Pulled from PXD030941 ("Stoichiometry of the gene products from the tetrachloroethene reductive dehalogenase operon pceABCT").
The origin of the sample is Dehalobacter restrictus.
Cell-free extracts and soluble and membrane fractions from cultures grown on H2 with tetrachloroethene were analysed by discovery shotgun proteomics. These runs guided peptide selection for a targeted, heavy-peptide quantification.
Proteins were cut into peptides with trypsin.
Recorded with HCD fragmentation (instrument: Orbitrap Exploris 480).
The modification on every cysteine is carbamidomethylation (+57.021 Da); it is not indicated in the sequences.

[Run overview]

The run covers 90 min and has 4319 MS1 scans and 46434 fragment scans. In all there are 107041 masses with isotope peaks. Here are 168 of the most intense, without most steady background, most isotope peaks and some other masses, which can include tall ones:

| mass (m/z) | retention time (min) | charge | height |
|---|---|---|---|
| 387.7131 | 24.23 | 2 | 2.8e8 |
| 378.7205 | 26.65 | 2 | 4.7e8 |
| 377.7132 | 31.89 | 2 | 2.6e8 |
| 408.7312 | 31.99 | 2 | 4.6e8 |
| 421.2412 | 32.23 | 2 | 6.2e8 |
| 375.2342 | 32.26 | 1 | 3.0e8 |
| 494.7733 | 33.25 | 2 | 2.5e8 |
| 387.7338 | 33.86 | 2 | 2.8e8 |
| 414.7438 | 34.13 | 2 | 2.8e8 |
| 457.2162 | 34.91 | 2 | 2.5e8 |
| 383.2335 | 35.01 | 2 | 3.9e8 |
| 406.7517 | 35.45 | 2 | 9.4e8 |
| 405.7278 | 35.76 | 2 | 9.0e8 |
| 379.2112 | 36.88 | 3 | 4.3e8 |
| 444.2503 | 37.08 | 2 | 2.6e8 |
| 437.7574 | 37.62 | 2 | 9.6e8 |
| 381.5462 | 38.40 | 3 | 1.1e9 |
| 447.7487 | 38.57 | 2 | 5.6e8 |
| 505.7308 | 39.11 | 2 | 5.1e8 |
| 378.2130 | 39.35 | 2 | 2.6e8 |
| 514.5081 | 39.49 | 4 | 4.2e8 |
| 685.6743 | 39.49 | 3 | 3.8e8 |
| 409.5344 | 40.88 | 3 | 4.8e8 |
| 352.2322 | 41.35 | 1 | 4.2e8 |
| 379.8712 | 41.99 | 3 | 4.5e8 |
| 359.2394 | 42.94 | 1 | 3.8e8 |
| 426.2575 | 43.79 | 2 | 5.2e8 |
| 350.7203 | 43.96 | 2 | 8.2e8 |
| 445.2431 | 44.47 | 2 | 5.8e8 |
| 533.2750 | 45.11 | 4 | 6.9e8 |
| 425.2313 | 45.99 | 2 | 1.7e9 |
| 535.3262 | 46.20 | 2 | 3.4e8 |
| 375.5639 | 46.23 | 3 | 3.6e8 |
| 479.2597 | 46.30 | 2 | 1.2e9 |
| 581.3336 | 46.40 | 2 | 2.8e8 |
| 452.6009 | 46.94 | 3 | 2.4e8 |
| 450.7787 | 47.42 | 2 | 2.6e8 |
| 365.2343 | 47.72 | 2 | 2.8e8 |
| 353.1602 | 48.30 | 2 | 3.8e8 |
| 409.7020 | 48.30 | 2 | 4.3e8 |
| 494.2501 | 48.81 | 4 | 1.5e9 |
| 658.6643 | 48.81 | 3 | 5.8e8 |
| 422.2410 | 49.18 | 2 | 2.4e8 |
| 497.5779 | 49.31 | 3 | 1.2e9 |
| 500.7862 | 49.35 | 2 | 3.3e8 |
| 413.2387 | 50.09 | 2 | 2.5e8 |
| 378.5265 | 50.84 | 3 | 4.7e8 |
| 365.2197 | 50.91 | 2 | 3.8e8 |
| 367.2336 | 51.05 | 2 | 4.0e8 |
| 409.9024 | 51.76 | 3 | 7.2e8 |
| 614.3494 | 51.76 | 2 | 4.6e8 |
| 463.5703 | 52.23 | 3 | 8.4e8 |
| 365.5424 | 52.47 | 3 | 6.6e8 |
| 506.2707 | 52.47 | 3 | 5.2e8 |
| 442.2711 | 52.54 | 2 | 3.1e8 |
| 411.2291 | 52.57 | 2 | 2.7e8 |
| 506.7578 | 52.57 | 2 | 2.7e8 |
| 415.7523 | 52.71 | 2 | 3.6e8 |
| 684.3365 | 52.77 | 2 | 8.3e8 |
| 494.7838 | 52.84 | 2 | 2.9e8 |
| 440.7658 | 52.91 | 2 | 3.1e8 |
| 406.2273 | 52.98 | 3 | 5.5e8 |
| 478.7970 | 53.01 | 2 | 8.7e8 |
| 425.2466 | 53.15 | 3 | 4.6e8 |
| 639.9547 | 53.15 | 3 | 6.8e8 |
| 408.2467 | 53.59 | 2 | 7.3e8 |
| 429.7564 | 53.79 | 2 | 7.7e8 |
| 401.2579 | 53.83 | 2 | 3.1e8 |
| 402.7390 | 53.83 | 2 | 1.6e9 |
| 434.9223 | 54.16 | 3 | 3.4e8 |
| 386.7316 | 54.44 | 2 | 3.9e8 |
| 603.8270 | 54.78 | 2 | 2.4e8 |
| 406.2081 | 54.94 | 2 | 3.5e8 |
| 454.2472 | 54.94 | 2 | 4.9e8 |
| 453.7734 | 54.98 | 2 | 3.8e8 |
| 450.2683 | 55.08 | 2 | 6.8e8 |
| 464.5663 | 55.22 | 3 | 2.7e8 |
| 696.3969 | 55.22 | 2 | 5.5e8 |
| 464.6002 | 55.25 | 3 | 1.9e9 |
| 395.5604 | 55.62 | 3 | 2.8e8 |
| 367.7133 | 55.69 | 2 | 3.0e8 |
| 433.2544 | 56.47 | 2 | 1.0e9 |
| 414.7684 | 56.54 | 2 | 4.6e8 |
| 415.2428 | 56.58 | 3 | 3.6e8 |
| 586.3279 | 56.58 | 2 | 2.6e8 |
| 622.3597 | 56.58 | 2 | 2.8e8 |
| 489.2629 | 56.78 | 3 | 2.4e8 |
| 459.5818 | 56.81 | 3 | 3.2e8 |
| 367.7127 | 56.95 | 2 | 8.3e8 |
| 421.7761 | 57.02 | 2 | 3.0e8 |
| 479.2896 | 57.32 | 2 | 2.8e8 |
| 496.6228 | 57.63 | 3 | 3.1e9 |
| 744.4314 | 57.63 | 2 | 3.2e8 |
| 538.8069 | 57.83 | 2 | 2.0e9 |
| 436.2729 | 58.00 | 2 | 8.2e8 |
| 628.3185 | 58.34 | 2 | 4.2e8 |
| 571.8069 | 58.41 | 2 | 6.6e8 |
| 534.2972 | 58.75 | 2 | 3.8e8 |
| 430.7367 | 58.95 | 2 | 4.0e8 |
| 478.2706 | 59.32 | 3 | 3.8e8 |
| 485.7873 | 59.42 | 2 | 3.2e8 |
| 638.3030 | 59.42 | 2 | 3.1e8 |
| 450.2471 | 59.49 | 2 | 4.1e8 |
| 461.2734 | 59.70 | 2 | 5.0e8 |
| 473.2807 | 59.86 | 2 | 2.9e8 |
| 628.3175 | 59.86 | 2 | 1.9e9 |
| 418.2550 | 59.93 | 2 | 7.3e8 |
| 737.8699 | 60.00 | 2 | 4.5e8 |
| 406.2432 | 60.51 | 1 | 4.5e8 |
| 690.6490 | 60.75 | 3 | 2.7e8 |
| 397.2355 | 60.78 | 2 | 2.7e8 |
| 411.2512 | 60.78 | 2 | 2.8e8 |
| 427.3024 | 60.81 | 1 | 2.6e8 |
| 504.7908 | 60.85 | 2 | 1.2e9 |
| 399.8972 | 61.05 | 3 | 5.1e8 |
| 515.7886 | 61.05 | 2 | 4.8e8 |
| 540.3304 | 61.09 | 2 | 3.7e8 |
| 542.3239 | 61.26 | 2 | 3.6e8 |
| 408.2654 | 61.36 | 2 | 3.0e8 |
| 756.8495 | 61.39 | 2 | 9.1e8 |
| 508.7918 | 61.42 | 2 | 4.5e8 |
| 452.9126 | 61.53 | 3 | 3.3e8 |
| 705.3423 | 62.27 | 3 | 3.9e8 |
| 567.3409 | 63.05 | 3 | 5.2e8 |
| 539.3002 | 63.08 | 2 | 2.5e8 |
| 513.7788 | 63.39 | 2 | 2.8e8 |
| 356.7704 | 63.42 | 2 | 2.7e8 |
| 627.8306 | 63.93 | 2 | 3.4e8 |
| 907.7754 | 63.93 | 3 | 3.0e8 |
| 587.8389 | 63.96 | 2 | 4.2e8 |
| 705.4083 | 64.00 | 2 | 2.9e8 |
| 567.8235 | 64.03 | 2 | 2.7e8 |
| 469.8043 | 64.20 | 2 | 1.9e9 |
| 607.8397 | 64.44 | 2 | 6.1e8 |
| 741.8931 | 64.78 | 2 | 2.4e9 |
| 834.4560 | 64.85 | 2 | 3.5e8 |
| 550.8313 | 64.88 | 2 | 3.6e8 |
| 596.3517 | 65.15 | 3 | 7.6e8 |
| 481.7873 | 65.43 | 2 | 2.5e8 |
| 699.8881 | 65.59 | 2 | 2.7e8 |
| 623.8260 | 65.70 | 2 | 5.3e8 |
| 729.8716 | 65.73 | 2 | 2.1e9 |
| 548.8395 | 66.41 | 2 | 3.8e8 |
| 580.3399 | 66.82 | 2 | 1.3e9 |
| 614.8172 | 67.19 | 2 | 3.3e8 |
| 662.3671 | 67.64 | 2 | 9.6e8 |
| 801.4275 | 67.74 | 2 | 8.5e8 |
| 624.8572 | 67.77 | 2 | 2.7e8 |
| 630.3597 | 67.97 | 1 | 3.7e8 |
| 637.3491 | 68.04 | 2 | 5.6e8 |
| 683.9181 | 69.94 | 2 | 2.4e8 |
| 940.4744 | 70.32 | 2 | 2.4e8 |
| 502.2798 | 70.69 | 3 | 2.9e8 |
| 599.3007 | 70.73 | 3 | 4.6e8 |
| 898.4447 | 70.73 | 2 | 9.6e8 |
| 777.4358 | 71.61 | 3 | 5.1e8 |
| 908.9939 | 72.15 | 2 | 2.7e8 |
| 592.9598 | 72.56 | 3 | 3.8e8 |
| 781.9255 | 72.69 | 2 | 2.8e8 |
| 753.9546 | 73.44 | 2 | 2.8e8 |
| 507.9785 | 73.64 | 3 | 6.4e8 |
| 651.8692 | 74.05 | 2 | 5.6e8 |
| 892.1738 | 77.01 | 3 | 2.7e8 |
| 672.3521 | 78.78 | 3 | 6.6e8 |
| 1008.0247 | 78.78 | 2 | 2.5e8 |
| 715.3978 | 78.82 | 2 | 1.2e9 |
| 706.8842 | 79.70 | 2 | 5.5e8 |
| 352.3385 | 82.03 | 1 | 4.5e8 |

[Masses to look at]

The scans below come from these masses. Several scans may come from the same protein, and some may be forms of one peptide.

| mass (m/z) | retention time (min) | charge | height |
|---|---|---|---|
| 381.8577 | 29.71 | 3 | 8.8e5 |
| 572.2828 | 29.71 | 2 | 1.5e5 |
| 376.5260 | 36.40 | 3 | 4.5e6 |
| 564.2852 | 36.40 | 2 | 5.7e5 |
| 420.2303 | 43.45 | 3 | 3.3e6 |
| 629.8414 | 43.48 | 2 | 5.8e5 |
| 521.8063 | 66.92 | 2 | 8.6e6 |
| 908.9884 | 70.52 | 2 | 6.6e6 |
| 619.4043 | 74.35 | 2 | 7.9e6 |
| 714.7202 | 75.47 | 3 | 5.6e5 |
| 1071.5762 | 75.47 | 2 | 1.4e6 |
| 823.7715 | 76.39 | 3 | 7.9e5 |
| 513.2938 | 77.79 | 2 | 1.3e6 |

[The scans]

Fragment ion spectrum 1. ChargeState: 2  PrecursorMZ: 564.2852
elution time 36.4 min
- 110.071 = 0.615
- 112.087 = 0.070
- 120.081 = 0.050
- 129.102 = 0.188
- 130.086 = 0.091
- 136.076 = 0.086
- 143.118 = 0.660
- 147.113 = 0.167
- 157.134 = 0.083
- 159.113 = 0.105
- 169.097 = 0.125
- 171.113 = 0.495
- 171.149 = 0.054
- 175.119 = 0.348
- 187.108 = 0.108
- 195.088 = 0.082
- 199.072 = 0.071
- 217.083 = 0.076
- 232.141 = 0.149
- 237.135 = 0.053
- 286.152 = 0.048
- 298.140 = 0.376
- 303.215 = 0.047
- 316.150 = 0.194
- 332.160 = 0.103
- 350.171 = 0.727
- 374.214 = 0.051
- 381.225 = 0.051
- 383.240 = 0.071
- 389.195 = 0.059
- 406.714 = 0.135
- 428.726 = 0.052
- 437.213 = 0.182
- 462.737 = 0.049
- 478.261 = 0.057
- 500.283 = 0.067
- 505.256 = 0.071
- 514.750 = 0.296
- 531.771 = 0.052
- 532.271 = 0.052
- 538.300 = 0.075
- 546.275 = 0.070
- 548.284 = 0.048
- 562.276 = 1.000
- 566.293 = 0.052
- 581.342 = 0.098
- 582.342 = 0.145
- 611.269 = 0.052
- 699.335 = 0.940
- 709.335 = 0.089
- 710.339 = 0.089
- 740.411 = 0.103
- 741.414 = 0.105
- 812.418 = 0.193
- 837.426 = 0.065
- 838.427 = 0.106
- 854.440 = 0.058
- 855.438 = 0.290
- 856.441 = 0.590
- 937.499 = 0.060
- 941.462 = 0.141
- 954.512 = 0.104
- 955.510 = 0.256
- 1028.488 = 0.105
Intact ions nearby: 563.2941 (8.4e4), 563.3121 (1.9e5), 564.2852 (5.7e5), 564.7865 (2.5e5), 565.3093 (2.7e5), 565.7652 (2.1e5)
Assigned peaks:
175.119 y1 +R
374.214 y3 +AQ
505.256 y4 +M
562.276 y5 +G
699.335 y6 +H
350.171 y6++
812.418 y7 +I
406.714 y7++
941.462 y8 +E
1028.488 y9 +S
514.750 y9++
187.108 b2 +VS
316.150 b3 +E
566.293 b5 +IH
286.152 y2-NH3
169.097 b2-H2O
298.140 b3-H2O
548.284 b5-H2O
159.113 a2
538.300 a5
195.088 internal-HG
199.072 internal-SE-H2O
217.083 internal-SE
437.213 internal-EIHG
110.071 imm(H)
112.087 imm(R-NH3)
Suggested sequence: VSEIHGMAQR
Conf.: 99%
Protein: Indolepyruvate oxidoreductase subunit beta (GQ588_01075, A0A857DF87)

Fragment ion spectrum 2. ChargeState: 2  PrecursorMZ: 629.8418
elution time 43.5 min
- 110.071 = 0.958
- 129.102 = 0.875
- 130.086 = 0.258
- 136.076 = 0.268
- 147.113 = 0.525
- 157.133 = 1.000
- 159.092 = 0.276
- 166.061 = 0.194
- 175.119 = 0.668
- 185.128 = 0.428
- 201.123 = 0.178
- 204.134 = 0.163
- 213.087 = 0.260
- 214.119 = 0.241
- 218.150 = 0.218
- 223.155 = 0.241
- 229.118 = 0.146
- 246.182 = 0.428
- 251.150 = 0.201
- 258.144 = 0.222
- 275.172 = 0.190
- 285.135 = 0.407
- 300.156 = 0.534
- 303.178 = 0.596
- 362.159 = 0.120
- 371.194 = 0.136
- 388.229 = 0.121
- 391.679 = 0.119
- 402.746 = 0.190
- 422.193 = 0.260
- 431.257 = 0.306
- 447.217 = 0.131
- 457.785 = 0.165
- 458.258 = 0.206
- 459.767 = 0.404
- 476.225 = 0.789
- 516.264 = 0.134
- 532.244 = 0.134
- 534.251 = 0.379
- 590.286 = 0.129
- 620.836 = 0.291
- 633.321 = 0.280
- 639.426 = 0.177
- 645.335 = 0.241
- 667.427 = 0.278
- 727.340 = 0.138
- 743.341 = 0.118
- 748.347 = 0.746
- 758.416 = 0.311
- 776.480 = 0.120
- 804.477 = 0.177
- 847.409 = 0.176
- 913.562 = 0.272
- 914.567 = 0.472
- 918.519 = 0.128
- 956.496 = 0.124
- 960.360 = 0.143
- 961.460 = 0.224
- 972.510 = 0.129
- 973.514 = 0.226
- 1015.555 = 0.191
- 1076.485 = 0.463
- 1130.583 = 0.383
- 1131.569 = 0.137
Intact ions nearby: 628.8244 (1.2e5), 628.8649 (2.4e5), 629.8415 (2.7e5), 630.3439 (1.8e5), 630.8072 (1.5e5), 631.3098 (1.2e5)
Assigned peaks:
175.119 y1 +R
303.178 y2 +Q
532.244 y4 +ND
645.335 y5 +I
758.416 y6 +L
1015.555 y9 +GSI
1130.583 y10 +D
956.496 b9
371.194 y6-NH3++
620.836 parent-H2O++
Suggested sequence: KDGSILINDQR
Conf.: 99%
Protein: Indolepyruvate oxidoreductase subunit beta (GQ588_01075, A0A857DF87)

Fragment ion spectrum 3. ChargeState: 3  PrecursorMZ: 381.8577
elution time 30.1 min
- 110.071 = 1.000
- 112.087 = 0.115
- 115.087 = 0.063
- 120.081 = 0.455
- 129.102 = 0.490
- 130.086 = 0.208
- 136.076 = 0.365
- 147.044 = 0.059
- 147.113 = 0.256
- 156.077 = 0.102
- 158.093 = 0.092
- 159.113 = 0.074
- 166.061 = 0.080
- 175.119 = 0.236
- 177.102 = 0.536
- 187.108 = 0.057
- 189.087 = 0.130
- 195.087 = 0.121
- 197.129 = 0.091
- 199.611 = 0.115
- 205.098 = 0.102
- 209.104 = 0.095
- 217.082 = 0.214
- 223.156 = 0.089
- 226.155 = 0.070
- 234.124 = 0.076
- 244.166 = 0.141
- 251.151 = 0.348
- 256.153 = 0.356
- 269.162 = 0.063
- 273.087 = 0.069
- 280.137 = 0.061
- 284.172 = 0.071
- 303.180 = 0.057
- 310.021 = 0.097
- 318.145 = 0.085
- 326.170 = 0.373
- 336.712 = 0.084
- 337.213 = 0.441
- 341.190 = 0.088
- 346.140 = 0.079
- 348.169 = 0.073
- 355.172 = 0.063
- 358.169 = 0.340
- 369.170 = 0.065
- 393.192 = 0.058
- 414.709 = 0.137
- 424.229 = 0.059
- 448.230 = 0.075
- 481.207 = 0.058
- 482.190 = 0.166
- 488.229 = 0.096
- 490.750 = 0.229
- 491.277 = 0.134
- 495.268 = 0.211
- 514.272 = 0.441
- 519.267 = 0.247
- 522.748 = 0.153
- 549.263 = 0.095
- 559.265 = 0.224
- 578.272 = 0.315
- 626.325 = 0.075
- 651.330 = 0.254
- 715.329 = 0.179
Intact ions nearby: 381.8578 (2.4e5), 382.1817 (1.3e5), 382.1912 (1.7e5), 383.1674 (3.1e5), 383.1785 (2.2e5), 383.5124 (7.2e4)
Against scan 1, the neutral mass is about 16.00 Da heavier. Recurring here: scan 1's b2 and y1. Shifted by that mass, divided by the ion's charge: that scan's y5 to 578.272, y6 to 715.329, y6++ to 358.169, y7++ to 414.709, y9++ to 522.748.
Assigned peaks:
175.119 y1 +R
303.180 y2 +Q
578.272 y5 +GM(ox)A
715.329 y6 +H
358.169 y6++
414.709 y7++ +I
522.748 y9++ +SE
187.108 b2 +VS
158.093 y1-NH3
514.272 y5-CH4SO
651.330 y6-CH4SO
326.170 y6-CH4SO++
490.750 y9-CH4SO++
159.113 a2
110.071 imm(H)
112.087 imm(R-NH3)
Suggested sequence: VSEIHGM(ox)AQR
Conf.: 99%
Protein: Indolepyruvate oxidoreductase subunit beta (GQ588_01075, A0A857DF87)

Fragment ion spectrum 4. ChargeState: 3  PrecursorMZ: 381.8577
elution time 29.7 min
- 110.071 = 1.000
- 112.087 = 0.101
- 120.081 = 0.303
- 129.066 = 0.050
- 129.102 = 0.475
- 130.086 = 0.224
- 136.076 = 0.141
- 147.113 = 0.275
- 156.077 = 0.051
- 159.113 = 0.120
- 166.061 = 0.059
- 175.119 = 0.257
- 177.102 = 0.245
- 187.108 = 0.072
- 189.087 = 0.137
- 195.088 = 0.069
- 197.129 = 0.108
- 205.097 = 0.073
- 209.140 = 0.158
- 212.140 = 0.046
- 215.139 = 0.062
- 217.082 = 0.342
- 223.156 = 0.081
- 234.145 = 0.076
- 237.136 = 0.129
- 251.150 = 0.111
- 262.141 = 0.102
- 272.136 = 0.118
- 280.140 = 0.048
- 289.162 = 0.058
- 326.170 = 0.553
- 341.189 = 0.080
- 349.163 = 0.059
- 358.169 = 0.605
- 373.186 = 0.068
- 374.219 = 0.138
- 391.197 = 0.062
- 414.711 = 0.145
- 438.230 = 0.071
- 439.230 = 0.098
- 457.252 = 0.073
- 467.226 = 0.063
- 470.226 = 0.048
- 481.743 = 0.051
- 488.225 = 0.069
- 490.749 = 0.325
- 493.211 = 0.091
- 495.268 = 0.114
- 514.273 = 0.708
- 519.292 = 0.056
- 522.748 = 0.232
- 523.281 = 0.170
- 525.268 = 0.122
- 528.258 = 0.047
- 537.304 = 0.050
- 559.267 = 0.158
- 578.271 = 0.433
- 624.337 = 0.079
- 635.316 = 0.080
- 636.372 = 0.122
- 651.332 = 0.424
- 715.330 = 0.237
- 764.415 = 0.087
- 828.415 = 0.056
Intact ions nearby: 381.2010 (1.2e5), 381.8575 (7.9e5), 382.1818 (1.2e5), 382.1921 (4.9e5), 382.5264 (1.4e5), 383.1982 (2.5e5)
Same precursor as scan 3 and at about the same time. Shared peaks include that scan's b2, y1, y5, y6, y6++, y7++ and y9++.
Assigned peaks:
175.119 y1 +R
374.219 y3 +AQ
578.271 y5 +GM(ox)
715.330 y6 +H
358.169 y6++
828.415 y7 +I
414.711 y7++
522.748 y9++ +SE
187.108 b2 +VS
457.252 y4-CH4SO
514.273 y5-CH4SO
651.332 y6-CH4SO
326.170 y6-CH4SO++
764.415 y7-CH4SO
470.226 y8-H2O++
490.749 y9-CH4SO++
159.113 a2
467.226 internal-SEIH
110.071 imm(H)
112.087 imm(R-NH3)
Suggested sequence: VSEIHGM(ox)AQR
Conf.: 99%
Protein: Indolepyruvate oxidoreductase subunit beta (GQ588_01075, A0A857DF87)

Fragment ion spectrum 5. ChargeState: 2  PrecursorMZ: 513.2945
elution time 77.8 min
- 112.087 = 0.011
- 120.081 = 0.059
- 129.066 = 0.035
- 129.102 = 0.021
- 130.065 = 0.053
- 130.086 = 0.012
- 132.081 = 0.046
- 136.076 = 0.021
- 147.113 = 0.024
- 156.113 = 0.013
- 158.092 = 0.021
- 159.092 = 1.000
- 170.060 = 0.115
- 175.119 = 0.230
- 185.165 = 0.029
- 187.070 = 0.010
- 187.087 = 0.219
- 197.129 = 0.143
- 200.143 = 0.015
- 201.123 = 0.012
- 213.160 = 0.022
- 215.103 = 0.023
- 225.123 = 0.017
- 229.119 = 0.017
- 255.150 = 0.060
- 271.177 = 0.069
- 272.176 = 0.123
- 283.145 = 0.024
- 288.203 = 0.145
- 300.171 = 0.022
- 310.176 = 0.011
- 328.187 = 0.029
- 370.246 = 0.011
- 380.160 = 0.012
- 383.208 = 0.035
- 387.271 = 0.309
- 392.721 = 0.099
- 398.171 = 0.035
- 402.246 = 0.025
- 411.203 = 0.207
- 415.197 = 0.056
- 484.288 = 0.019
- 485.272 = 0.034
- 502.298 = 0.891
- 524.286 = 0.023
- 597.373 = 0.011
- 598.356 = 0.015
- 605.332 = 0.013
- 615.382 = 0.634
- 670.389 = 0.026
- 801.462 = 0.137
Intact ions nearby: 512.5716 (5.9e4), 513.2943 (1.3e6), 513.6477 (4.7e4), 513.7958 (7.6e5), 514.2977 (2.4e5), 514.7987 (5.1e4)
Assigned peaks:
175.119 y1 +R
288.203 y2 +I
387.271 y3 +V
502.298 y4 +D
615.382 y5 +L
801.462 y6 +W
225.123 b2 +(pyro)-QI
411.203 b3 +W
524.286 b4 +L
158.092 y1-NH3
271.177 y2-NH3
370.246 y3-NH3
484.288 y4-H2O
485.272 y4-NH3
597.373 y5-H2O
598.356 y5-NH3
392.721 y6-NH3++
197.129 a2
383.208 a3
185.165 internal-VI-CO
201.123 internal-LD-CO
213.160 internal-VI
215.103 internal-DV
229.119 internal-LD
272.176 internal-IW-CO
300.171 internal-IW
328.187 internal-LDV
415.197 internal-WLD
112.087 imm(R-NH3)
159.092 imm(W)
Suggested sequence: (pyro)-QIWLDVIR
Conf.: 99%
Protein: Indolepyruvate oxidoreductase subunit beta (GQ588_01075, A0A857DF87)

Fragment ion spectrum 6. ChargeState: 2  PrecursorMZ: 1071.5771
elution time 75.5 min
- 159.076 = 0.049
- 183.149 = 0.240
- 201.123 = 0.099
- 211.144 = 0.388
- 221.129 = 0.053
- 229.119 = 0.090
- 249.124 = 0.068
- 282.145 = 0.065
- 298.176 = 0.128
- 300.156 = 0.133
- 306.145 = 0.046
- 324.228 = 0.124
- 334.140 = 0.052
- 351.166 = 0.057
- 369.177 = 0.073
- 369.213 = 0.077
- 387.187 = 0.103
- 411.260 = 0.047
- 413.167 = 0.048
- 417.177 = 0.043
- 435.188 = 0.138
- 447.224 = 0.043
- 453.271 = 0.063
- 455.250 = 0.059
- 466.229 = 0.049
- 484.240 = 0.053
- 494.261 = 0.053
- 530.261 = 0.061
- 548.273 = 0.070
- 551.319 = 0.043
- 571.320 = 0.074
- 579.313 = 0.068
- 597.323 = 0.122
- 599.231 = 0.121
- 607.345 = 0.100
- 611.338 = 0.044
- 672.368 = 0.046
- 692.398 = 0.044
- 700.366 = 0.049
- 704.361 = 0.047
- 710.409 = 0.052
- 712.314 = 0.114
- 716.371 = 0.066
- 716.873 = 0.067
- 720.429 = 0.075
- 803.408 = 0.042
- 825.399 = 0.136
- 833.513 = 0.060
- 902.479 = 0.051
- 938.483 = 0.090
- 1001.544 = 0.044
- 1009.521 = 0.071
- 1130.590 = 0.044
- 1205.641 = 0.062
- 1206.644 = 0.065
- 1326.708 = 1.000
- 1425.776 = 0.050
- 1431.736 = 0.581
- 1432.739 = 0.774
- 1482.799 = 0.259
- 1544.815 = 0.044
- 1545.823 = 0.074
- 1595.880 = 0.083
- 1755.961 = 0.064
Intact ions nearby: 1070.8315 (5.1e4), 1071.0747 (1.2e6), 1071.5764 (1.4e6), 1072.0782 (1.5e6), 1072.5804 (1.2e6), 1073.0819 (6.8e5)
Assigned peaks:
494.261 y4
607.345 y5 +L
720.429 y6 +I
833.513 y7 +I
1205.641 y11
1431.736 y13 +PE
716.371 y13++
1544.815 y14 +I
229.119 b2 +EV
300.156 b3 +A
387.187 b4 +S
484.240 b5 +P
597.323 b6 +I
710.409 b7 +I
282.145 b3-H2O
369.177 b4-H2O
466.229 b5-H2O
579.313 b6-H2O
692.398 b7-H2O
201.123 a2
298.176 internal-SPI
324.228 internal-PII
369.213 internal-ASPI
411.260 internal-SPII
413.167 internal-PEGE
453.271 internal-IIPE
599.231 internal-PEGEAD
716.873 y13++ isotope
1206.644 y11 isotope
1432.739 y13 isotope
1545.823 y14 isotope
Suggested sequence: EVASPIIPEGEADIILAFEK via the M+1 peak
Conf.: 99%
Protein: Indolepyruvate oxidoreductase subunit beta (GQ588_01075, A0A857DF87)

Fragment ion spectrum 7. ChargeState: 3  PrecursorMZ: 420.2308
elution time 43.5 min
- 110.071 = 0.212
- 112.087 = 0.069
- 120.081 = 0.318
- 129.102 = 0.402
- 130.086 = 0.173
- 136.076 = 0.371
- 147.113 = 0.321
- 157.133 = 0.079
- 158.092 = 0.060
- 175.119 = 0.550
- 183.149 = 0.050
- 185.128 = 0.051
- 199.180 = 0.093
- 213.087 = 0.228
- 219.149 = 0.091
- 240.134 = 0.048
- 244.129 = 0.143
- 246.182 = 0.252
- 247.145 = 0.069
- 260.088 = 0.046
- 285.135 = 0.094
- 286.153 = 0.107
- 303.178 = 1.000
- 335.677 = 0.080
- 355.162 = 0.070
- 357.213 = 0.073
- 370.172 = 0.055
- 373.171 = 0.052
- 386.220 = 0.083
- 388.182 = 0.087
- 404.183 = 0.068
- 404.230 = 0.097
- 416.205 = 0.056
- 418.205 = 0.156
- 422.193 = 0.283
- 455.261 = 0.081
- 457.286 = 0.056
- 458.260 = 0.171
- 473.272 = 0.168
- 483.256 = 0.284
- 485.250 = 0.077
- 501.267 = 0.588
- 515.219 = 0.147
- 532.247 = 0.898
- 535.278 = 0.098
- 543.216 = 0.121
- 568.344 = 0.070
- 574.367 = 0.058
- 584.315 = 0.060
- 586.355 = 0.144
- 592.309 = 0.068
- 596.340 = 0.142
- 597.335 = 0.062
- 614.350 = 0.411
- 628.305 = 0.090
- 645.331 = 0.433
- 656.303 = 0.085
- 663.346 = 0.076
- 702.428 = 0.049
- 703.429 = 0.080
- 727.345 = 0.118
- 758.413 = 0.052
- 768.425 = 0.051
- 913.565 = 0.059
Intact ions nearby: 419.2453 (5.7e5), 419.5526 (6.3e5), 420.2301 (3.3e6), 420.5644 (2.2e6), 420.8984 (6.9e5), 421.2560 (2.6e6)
The same neutral mass as scan 2, in a different charge state and at about the same time. Shared peaks include that scan's y1, y2, y4, y5 and y6.
Assigned peaks:
175.119 y1 +R
303.178 y2 +Q
418.205 y3 +D
532.247 y4 +N
645.331 y5 +I
758.413 y6 +L
244.129 b2 +KD
388.182 b4 +GS
501.267 b5 +I
614.350 b6 +L
158.092 y1-NH3
286.153 y2-NH3
515.219 y4-NH3
628.305 y5-NH3
370.172 b4-H2O
483.256 b5-H2O
596.340 b6-H2O
473.272 a5
586.355 a6
260.088 internal-DGS
373.171 internal-DGSI
112.087 imm(R-NH3)
Suggested sequence: KDGSILINDQR
Conf.: 99%
Protein: Indolepyruvate oxidoreductase subunit beta (GQ588_01075, A0A857DF87)

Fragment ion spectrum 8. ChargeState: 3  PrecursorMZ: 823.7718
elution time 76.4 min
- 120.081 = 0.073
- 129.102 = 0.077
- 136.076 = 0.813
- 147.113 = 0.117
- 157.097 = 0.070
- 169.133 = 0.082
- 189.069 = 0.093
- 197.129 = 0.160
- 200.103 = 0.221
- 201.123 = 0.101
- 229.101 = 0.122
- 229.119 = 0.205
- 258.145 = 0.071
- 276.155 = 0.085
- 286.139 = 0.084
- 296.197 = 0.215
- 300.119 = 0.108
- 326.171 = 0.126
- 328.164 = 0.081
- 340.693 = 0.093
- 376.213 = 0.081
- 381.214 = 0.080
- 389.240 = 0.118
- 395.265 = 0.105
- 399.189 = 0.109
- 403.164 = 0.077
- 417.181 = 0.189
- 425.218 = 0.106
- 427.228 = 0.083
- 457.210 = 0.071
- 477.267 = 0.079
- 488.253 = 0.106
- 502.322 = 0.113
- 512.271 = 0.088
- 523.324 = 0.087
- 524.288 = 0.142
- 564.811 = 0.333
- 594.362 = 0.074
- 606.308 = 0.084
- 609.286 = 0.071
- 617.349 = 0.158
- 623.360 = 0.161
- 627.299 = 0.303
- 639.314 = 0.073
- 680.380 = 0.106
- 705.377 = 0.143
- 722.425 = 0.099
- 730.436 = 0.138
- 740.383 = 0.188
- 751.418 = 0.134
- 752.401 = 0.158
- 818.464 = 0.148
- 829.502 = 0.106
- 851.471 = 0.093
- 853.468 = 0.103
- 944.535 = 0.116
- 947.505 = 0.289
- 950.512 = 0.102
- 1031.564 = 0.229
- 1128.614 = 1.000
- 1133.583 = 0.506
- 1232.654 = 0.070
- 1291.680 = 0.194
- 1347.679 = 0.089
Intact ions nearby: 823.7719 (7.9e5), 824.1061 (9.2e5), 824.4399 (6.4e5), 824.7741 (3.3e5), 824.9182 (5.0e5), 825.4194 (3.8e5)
Assigned peaks:
147.113 y1 +K
276.155 y2 +E
389.240 y3 +I
502.322 y4 +I
617.349 y5 +D
730.436 y6 +L
829.502 y7 +V
944.535 y8 +D
1031.564 y9 +S
1128.614 y10 +P
564.811 y10++
1291.680 y11 +Y
229.119 b2 +ID
326.171 b3 +P
457.210 b4 +M
752.401 b7 +PVV
851.471 b8 +V
129.102 y1-H2O
258.145 y2-H2O
201.123 a2
157.097 internal-VG
169.133 internal-PV-CO
197.129 internal-PV
200.103 internal-AQ
229.101 internal-PM
296.197 internal-PVV
300.119 internal-PSD
328.164 internal-GAAQ
395.265 internal-PVVV
399.189 internal-PSDV
425.218 internal-PMPV
512.271 internal-PSDVL
523.324 internal-PVVVGA
524.288 internal-PMPVV
623.360 internal-PMPVVV
627.299 internal-PSDVLD
136.076 imm(Y)
Suggested sequence: IDPMPVVVGAAQYPSDVLDIIEK
Conf.: 99%
Protein: Indolepyruvate oxidoreductase subunit beta (GQ588_01075, A0A857DF87)

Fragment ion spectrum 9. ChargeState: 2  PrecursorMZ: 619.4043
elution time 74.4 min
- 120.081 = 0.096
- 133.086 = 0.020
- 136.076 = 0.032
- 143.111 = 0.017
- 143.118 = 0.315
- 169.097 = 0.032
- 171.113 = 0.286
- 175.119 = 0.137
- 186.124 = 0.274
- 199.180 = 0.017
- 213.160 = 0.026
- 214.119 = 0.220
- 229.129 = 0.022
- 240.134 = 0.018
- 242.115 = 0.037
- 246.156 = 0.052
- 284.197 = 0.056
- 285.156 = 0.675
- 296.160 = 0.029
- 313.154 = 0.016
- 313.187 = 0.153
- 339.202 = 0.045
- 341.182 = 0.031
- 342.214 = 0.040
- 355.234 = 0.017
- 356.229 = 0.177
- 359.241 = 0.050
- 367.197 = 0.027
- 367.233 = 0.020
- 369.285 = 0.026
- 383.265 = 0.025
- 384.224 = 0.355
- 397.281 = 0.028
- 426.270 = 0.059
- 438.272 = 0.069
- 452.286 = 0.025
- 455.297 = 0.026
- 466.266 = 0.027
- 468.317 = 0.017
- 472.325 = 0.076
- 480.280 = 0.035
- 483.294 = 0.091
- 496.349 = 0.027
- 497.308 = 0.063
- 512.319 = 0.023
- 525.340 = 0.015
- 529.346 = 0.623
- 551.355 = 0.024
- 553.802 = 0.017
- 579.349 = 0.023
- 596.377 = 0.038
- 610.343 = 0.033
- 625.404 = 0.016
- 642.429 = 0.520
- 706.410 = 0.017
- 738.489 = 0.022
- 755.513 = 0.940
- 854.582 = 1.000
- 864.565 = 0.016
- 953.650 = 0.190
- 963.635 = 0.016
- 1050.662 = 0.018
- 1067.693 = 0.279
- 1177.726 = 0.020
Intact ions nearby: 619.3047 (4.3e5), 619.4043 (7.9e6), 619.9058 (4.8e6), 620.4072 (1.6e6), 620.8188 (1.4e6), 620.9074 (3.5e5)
Assigned peaks:
175.119 y1 +R
246.156 y2 +A
359.241 y3 +L
472.325 y4 +L
529.346 y5 +G
642.429 y6 +L
755.513 y7 +L
854.582 y8 +V
953.650 y9 +V
1067.693 y10 +N
171.113 b2 +AV
285.156 b3 +N
384.224 b4 +V
483.294 b5 +V
596.377 b6 +L
229.129 y2-NH3
342.214 y3-NH3
455.297 y4-NH3
512.319 y5-NH3
625.404 y6-NH3
738.489 y7-NH3
1050.662 y10-NH3
367.197 b4-NH3
466.266 b5-NH3
579.349 b6-NH3
143.118 a2
356.229 a4
186.124 internal-VN-CO
213.160 internal-VL
214.119 internal-VN
284.197 internal-LLG
313.187 internal-VNV
355.234 internal-GLLA
383.265 internal-VLLG
397.281 internal-LLGL
426.270 internal-NVVL
Suggested sequence: AVNVVLLGLLAR
Conf.: 99%
Protein: Indolepyruvate oxidoreductase subunit beta (GQ588_01075, A0A857DF87)

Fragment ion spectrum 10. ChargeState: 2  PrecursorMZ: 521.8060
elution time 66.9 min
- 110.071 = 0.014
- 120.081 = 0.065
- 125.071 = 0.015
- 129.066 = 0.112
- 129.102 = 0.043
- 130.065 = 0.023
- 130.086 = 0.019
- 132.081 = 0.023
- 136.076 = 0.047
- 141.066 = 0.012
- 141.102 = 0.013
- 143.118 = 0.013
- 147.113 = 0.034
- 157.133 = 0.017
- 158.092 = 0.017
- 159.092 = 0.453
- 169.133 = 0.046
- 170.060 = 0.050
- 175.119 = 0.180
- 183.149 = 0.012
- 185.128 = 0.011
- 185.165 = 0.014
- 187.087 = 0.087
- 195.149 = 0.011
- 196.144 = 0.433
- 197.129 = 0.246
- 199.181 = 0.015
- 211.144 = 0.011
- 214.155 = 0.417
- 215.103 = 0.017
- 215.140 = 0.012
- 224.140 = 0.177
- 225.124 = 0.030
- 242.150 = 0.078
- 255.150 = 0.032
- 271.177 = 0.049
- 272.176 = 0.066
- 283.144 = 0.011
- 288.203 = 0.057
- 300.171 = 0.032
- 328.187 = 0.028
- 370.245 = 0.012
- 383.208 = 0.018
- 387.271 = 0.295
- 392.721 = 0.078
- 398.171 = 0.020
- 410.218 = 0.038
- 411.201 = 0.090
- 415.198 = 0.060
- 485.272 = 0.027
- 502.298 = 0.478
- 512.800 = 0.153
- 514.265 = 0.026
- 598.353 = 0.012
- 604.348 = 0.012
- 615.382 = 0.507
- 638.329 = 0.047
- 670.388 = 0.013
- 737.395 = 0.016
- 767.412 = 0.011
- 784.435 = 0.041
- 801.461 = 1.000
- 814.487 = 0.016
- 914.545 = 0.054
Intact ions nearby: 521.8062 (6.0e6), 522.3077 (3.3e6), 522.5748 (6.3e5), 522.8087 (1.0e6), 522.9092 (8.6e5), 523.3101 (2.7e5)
Against scan 5, this peptide measures about 17.02 Da heavier. Shared peaks include scan 5's y1, y2, y3, y4, y5 and y6. Moved by the same mass: scan 5's b2 to 242.150.
Assigned peaks:
175.119 y1 +R
288.203 y2 +I
387.271 y3 +V
502.298 y4 +D
615.382 y5 +L
801.461 y6 +W
914.545 y7 +I
242.150 b2 +QI
158.092 y1-NH3
271.177 y2-NH3
370.245 y3-NH3
485.272 y4-NH3
598.353 y5-NH3
784.435 y6-NH3
392.721 y6-NH3++
224.140 b2-H2O
225.124 b2-NH3
410.218 b3-H2O
411.201 b3-NH3
638.329 b5-H2O
737.395 b6-H2O
214.155 a2
512.800 parent-H2O++
215.103 internal-DV
272.176 internal-IW-CO
300.171 internal-IW
328.187 internal-LDV
415.198 internal-WLD
514.265 internal-WLDV
159.092 imm(W)
Suggested sequence: QIWLDVIR
Conf.: 99%
Protein: Indolepyruvate oxidoreductase subunit beta (GQ588_01075, A0A857DF87)

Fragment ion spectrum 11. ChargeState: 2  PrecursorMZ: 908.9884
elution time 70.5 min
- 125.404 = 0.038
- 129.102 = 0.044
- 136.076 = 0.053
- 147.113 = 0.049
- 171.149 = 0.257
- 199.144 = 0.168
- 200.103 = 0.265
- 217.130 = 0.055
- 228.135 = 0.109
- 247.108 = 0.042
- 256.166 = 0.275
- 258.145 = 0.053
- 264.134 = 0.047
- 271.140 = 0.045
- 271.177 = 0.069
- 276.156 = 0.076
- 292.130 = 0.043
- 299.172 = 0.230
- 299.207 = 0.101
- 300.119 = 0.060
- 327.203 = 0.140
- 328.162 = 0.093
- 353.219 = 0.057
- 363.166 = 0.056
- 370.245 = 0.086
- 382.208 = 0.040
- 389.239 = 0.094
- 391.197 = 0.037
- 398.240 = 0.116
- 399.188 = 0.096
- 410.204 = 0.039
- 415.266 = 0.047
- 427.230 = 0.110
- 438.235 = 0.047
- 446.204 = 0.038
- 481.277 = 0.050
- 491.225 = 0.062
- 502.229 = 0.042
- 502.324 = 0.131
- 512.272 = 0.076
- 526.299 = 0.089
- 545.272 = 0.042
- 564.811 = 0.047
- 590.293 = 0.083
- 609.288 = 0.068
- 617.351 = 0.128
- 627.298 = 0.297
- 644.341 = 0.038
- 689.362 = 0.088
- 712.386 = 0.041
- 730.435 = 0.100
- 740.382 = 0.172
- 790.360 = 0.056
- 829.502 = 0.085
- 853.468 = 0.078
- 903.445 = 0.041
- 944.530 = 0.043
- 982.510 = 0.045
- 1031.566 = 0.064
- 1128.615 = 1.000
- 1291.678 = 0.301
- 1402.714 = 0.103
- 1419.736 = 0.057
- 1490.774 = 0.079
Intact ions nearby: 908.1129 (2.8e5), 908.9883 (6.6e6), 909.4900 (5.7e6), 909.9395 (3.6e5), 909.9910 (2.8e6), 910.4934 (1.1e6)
Compared with scan 8, the neutral mass is about 652.33 Da lighter. Shared peaks include that scan's y5, y6, y7, y8, y9, y10, y10++ and y11. Moved by the same mass: that scan's b8 to 199.144 (b2 here).
Assigned peaks:
147.113 y1 +K
276.156 y2 +E
389.239 y3 +I
502.324 y4 +I
617.351 y5 +D
730.435 y6 +L
829.502 y7 +V
944.530 y8 +D
1031.566 y9 +S
1128.615 y10 +P
564.811 y10++
1291.678 y11 +Y
1419.736 y12 +Q
1490.774 y13 +A
199.144 b2 +VV
256.166 b3 +G
327.203 b4 +A
398.240 b5 +A
526.299 b6 +Q
689.362 b7 +Y
129.102 y1-H2O
258.145 y2-H2O
1402.714 y12-NH3
171.149 a2
299.207 a4
370.245 a5
200.103 internal-AQ
228.135 internal-VGA
264.134 internal-QY-CO
271.140 internal-AAQ
292.130 internal-QY
299.172 internal-VGAA
300.119 internal-PSD
328.162 internal-GAAQ
363.166 internal-AQY
399.188 internal-PSDV
512.272 internal-PSDVL
627.298 internal-PSDVLD
136.076 imm(Y)
Suggested sequence: VVGAAQYPSDVLDIIEK
Conf.: 99%
Protein: Indolepyruvate oxidoreductase subunit beta (GQ588_01075, A0A857DF87)

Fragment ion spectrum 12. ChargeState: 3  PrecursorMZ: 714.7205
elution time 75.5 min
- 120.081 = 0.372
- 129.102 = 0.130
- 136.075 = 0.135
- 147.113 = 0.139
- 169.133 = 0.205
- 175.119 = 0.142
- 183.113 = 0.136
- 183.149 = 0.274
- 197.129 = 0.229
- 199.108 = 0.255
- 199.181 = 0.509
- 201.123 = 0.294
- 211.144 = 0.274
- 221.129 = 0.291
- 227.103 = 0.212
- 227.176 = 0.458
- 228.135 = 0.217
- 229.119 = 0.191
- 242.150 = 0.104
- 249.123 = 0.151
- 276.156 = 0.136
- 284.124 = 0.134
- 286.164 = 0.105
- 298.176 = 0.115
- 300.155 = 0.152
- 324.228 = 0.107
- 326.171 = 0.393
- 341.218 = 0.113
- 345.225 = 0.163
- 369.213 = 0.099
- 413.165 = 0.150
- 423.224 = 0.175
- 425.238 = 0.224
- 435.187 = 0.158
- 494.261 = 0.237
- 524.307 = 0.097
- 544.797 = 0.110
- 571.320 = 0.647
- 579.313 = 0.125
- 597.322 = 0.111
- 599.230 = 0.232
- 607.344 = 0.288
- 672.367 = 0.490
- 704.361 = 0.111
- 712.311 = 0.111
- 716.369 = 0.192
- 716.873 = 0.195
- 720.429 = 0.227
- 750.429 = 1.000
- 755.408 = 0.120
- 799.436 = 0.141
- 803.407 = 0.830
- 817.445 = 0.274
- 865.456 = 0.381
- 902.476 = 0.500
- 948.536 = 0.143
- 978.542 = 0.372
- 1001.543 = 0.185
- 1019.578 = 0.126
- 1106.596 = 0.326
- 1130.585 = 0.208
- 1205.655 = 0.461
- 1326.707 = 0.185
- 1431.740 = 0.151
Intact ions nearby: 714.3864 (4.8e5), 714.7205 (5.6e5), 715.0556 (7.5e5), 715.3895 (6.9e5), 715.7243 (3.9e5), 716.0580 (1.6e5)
Assigned peaks:
147.113 y1 +K
276.156 y2 +E
423.224 y3 +F
494.261 y4 +A
607.344 y5 +L
720.429 y6 +I
948.536 y8 +DI
1019.578 y9 +A
1431.740 y13
716.369 y13++
229.119 b2 +EV
300.155 b3 +A
597.322 b6 +SPI
129.102 y1-H2O
579.313 b6-H2O
201.123 a2
284.124 internal-PEG
298.176 internal-SPI
324.228 internal-PII
369.213 internal-ASPI
413.165 internal-PEGE
599.230 internal-PEGEAD
120.081 imm(F)
716.873 y13++ isotope
Suggested sequence: EVASPIIPEGEADIILAFEK via the M+1 peak
Conf.: 99%
Protein: Indolepyruvate oxidoreductase subunit beta (GQ588_01075, A0A857DF87)

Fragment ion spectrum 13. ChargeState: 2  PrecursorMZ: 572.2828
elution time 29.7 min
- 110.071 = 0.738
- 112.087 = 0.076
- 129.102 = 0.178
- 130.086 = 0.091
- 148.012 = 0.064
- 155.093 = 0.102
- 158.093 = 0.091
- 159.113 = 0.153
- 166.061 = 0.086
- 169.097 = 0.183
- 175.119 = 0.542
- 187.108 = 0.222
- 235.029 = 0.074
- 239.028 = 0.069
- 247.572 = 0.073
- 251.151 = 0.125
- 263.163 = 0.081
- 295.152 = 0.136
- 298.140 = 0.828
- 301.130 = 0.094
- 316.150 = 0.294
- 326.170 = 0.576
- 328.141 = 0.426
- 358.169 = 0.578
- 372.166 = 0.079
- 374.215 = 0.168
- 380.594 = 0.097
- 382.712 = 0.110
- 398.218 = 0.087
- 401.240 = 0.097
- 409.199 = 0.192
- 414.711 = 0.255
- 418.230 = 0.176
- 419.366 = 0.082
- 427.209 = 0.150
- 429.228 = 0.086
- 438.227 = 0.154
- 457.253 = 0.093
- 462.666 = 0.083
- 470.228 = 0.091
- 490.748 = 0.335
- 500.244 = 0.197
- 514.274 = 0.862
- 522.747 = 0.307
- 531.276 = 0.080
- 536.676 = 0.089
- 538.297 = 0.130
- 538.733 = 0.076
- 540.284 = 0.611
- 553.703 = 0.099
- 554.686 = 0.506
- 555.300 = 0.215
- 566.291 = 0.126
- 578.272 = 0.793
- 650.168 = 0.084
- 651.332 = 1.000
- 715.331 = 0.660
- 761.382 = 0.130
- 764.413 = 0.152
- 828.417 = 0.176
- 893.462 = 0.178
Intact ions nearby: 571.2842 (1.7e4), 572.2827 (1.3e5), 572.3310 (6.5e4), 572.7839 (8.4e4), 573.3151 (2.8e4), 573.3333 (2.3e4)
Same neutral mass as scan 3, in a different charge state and at about the same time. The peaks in common include that scan's b2, y1, y5, y6, y6++, y7++ and y9++.
Assigned peaks:
175.119 y1 +R
374.215 y3 +AQ
578.272 y5 +GM(ox)
715.331 y6 +H
358.169 y6++
828.417 y7 +I
414.711 y7++
522.747 y9++ +SE
187.108 b2 +VS
316.150 b3 +E
566.291 b5 +IH
158.093 y1-NH3
457.253 y4-CH4SO
514.274 y5-CH4SO
651.332 y6-CH4SO
326.170 y6-CH4SO++
764.413 y7-CH4SO
382.712 y7-CH4SO++
893.462 y8-CH4SO
470.228 y8-H2O++
490.748 y9-CH4SO++
169.097 b2-H2O
298.140 b3-H2O
159.113 a2
538.297 a5
540.284 parent-CH4SO++
251.151 internal-IH
110.071 imm(H)
112.087 imm(R-NH3)
Suggested sequence: VSEIHGM(ox)AQR
Conf.: 99%
Protein: Indolepyruvate oxidoreductase subunit beta (GQ588_01075, A0A857DF87)

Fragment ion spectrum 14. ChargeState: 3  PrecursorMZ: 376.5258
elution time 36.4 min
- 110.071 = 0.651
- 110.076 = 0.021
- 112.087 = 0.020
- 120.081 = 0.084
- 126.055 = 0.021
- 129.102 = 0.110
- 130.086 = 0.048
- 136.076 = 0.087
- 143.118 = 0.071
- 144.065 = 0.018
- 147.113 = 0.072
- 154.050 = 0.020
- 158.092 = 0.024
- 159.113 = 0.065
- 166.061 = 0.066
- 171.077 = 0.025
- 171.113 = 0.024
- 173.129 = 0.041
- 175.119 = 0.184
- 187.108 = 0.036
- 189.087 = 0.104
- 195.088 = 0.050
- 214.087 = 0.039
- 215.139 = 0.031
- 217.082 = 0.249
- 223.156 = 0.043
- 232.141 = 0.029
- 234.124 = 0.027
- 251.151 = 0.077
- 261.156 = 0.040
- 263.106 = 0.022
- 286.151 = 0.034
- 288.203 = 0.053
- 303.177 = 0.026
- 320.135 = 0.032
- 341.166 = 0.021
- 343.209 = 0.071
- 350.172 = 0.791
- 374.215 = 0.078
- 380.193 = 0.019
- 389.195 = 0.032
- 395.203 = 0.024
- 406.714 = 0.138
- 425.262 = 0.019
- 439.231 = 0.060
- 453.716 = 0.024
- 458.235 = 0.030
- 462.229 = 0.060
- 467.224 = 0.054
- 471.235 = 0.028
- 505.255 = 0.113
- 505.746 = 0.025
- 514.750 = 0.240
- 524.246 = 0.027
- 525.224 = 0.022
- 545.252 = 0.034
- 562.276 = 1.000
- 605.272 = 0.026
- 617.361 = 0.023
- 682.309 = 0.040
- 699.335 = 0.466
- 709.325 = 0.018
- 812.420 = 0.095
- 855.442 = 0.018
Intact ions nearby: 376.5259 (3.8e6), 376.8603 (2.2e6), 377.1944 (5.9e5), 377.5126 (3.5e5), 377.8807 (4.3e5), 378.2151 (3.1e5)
The same neutral mass as scan 1, in a different charge state and at about the same time. Recurring here: scan 1's y3, y4, y5, y6, y6++, y7, y7++ and y9++.
Assigned peaks:
175.119 y1 +R
303.177 y2 +Q
374.215 y3 +A
505.255 y4 +M
562.276 y5 +G
699.335 y6 +H
350.172 y6++
812.420 y7 +I
406.714 y7++
471.235 y8++ +E
514.750 y9++ +S
187.108 b2 +VS
158.092 y1-NH3
286.151 y2-NH3
545.252 y5-NH3
682.309 y6-NH3
462.229 y8-H2O++
505.746 y9-H2O++
159.113 a2
189.087 internal-SE-CO
195.088 internal-HG
217.082 internal-SE
223.156 internal-IH-CO
251.151 internal-IH
380.193 internal-EIH
467.224 internal-SEIH
110.071 imm(H)
112.087 imm(R-NH3)
Suggested sequence: VSEIHGMAQR
Conf.: 99%
Protein: Indolepyruvate oxidoreductase subunit beta (GQ588_01075, A0A857DF87)

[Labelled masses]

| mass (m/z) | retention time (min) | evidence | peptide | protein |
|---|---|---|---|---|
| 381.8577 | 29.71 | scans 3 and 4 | VSEIHGM(ox)AQR | Indolepyruvate oxidoreductase subunit beta (A0A857DF87) |
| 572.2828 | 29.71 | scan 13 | VSEIHGM(ox)AQR | Indolepyruvate oxidoreductase subunit beta (A0A857DF87) |
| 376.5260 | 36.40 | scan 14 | VSEIHGMAQR | Indolepyruvate oxidoreductase subunit beta (A0A857DF87) |
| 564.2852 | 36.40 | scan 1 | VSEIHGMAQR | Indolepyruvate oxidoreductase subunit beta (A0A857DF87) |
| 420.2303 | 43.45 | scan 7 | KDGSILINDQR | Indolepyruvate oxidoreductase subunit beta (A0A857DF87) |
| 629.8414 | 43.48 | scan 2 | KDGSILINDQR | Indolepyruvate oxidoreductase subunit beta (A0A857DF87) |
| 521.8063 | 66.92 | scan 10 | QIWLDVIR | Indolepyruvate oxidoreductase subunit beta (A0A857DF87) |
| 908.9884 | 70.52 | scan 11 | VVGAAQYPSDVLDIIEK | Indolepyruvate oxidoreductase subunit beta (A0A857DF87) |
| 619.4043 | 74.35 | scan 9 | AVNVVLLGLLAR | Indolepyruvate oxidoreductase subunit beta (A0A857DF87) |
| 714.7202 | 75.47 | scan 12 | EVASPIIPEGEADIILAFEK via the M+1 peak | Indolepyruvate oxidoreductase subunit beta (A0A857DF87) |
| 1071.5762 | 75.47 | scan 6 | EVASPIIPEGEADIILAFEK via the M+1 peak | Indolepyruvate oxidoreductase subunit beta (A0A857DF87) |
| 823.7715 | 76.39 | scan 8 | IDPMPVVVGAAQYPSDVLDIIEK | Indolepyruvate oxidoreductase subunit beta (A0A857DF87) |
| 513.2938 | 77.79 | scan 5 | (pyro)-QIWLDVIR | Indolepyruvate oxidoreductase subunit beta (A0A857DF87) |

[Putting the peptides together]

- Scans 1, 2, 3, 4, 5, 6, 7, 8, 9, 10, 11, 12, 13 and 14: 7 peptides of Indolepyruvate oxidoreductase subunit beta (GQ588_01075, A0A857DF87). These scans cover residues 37-46, 59-78, 90-123, 145-156 and 163-170 of its 194 residues.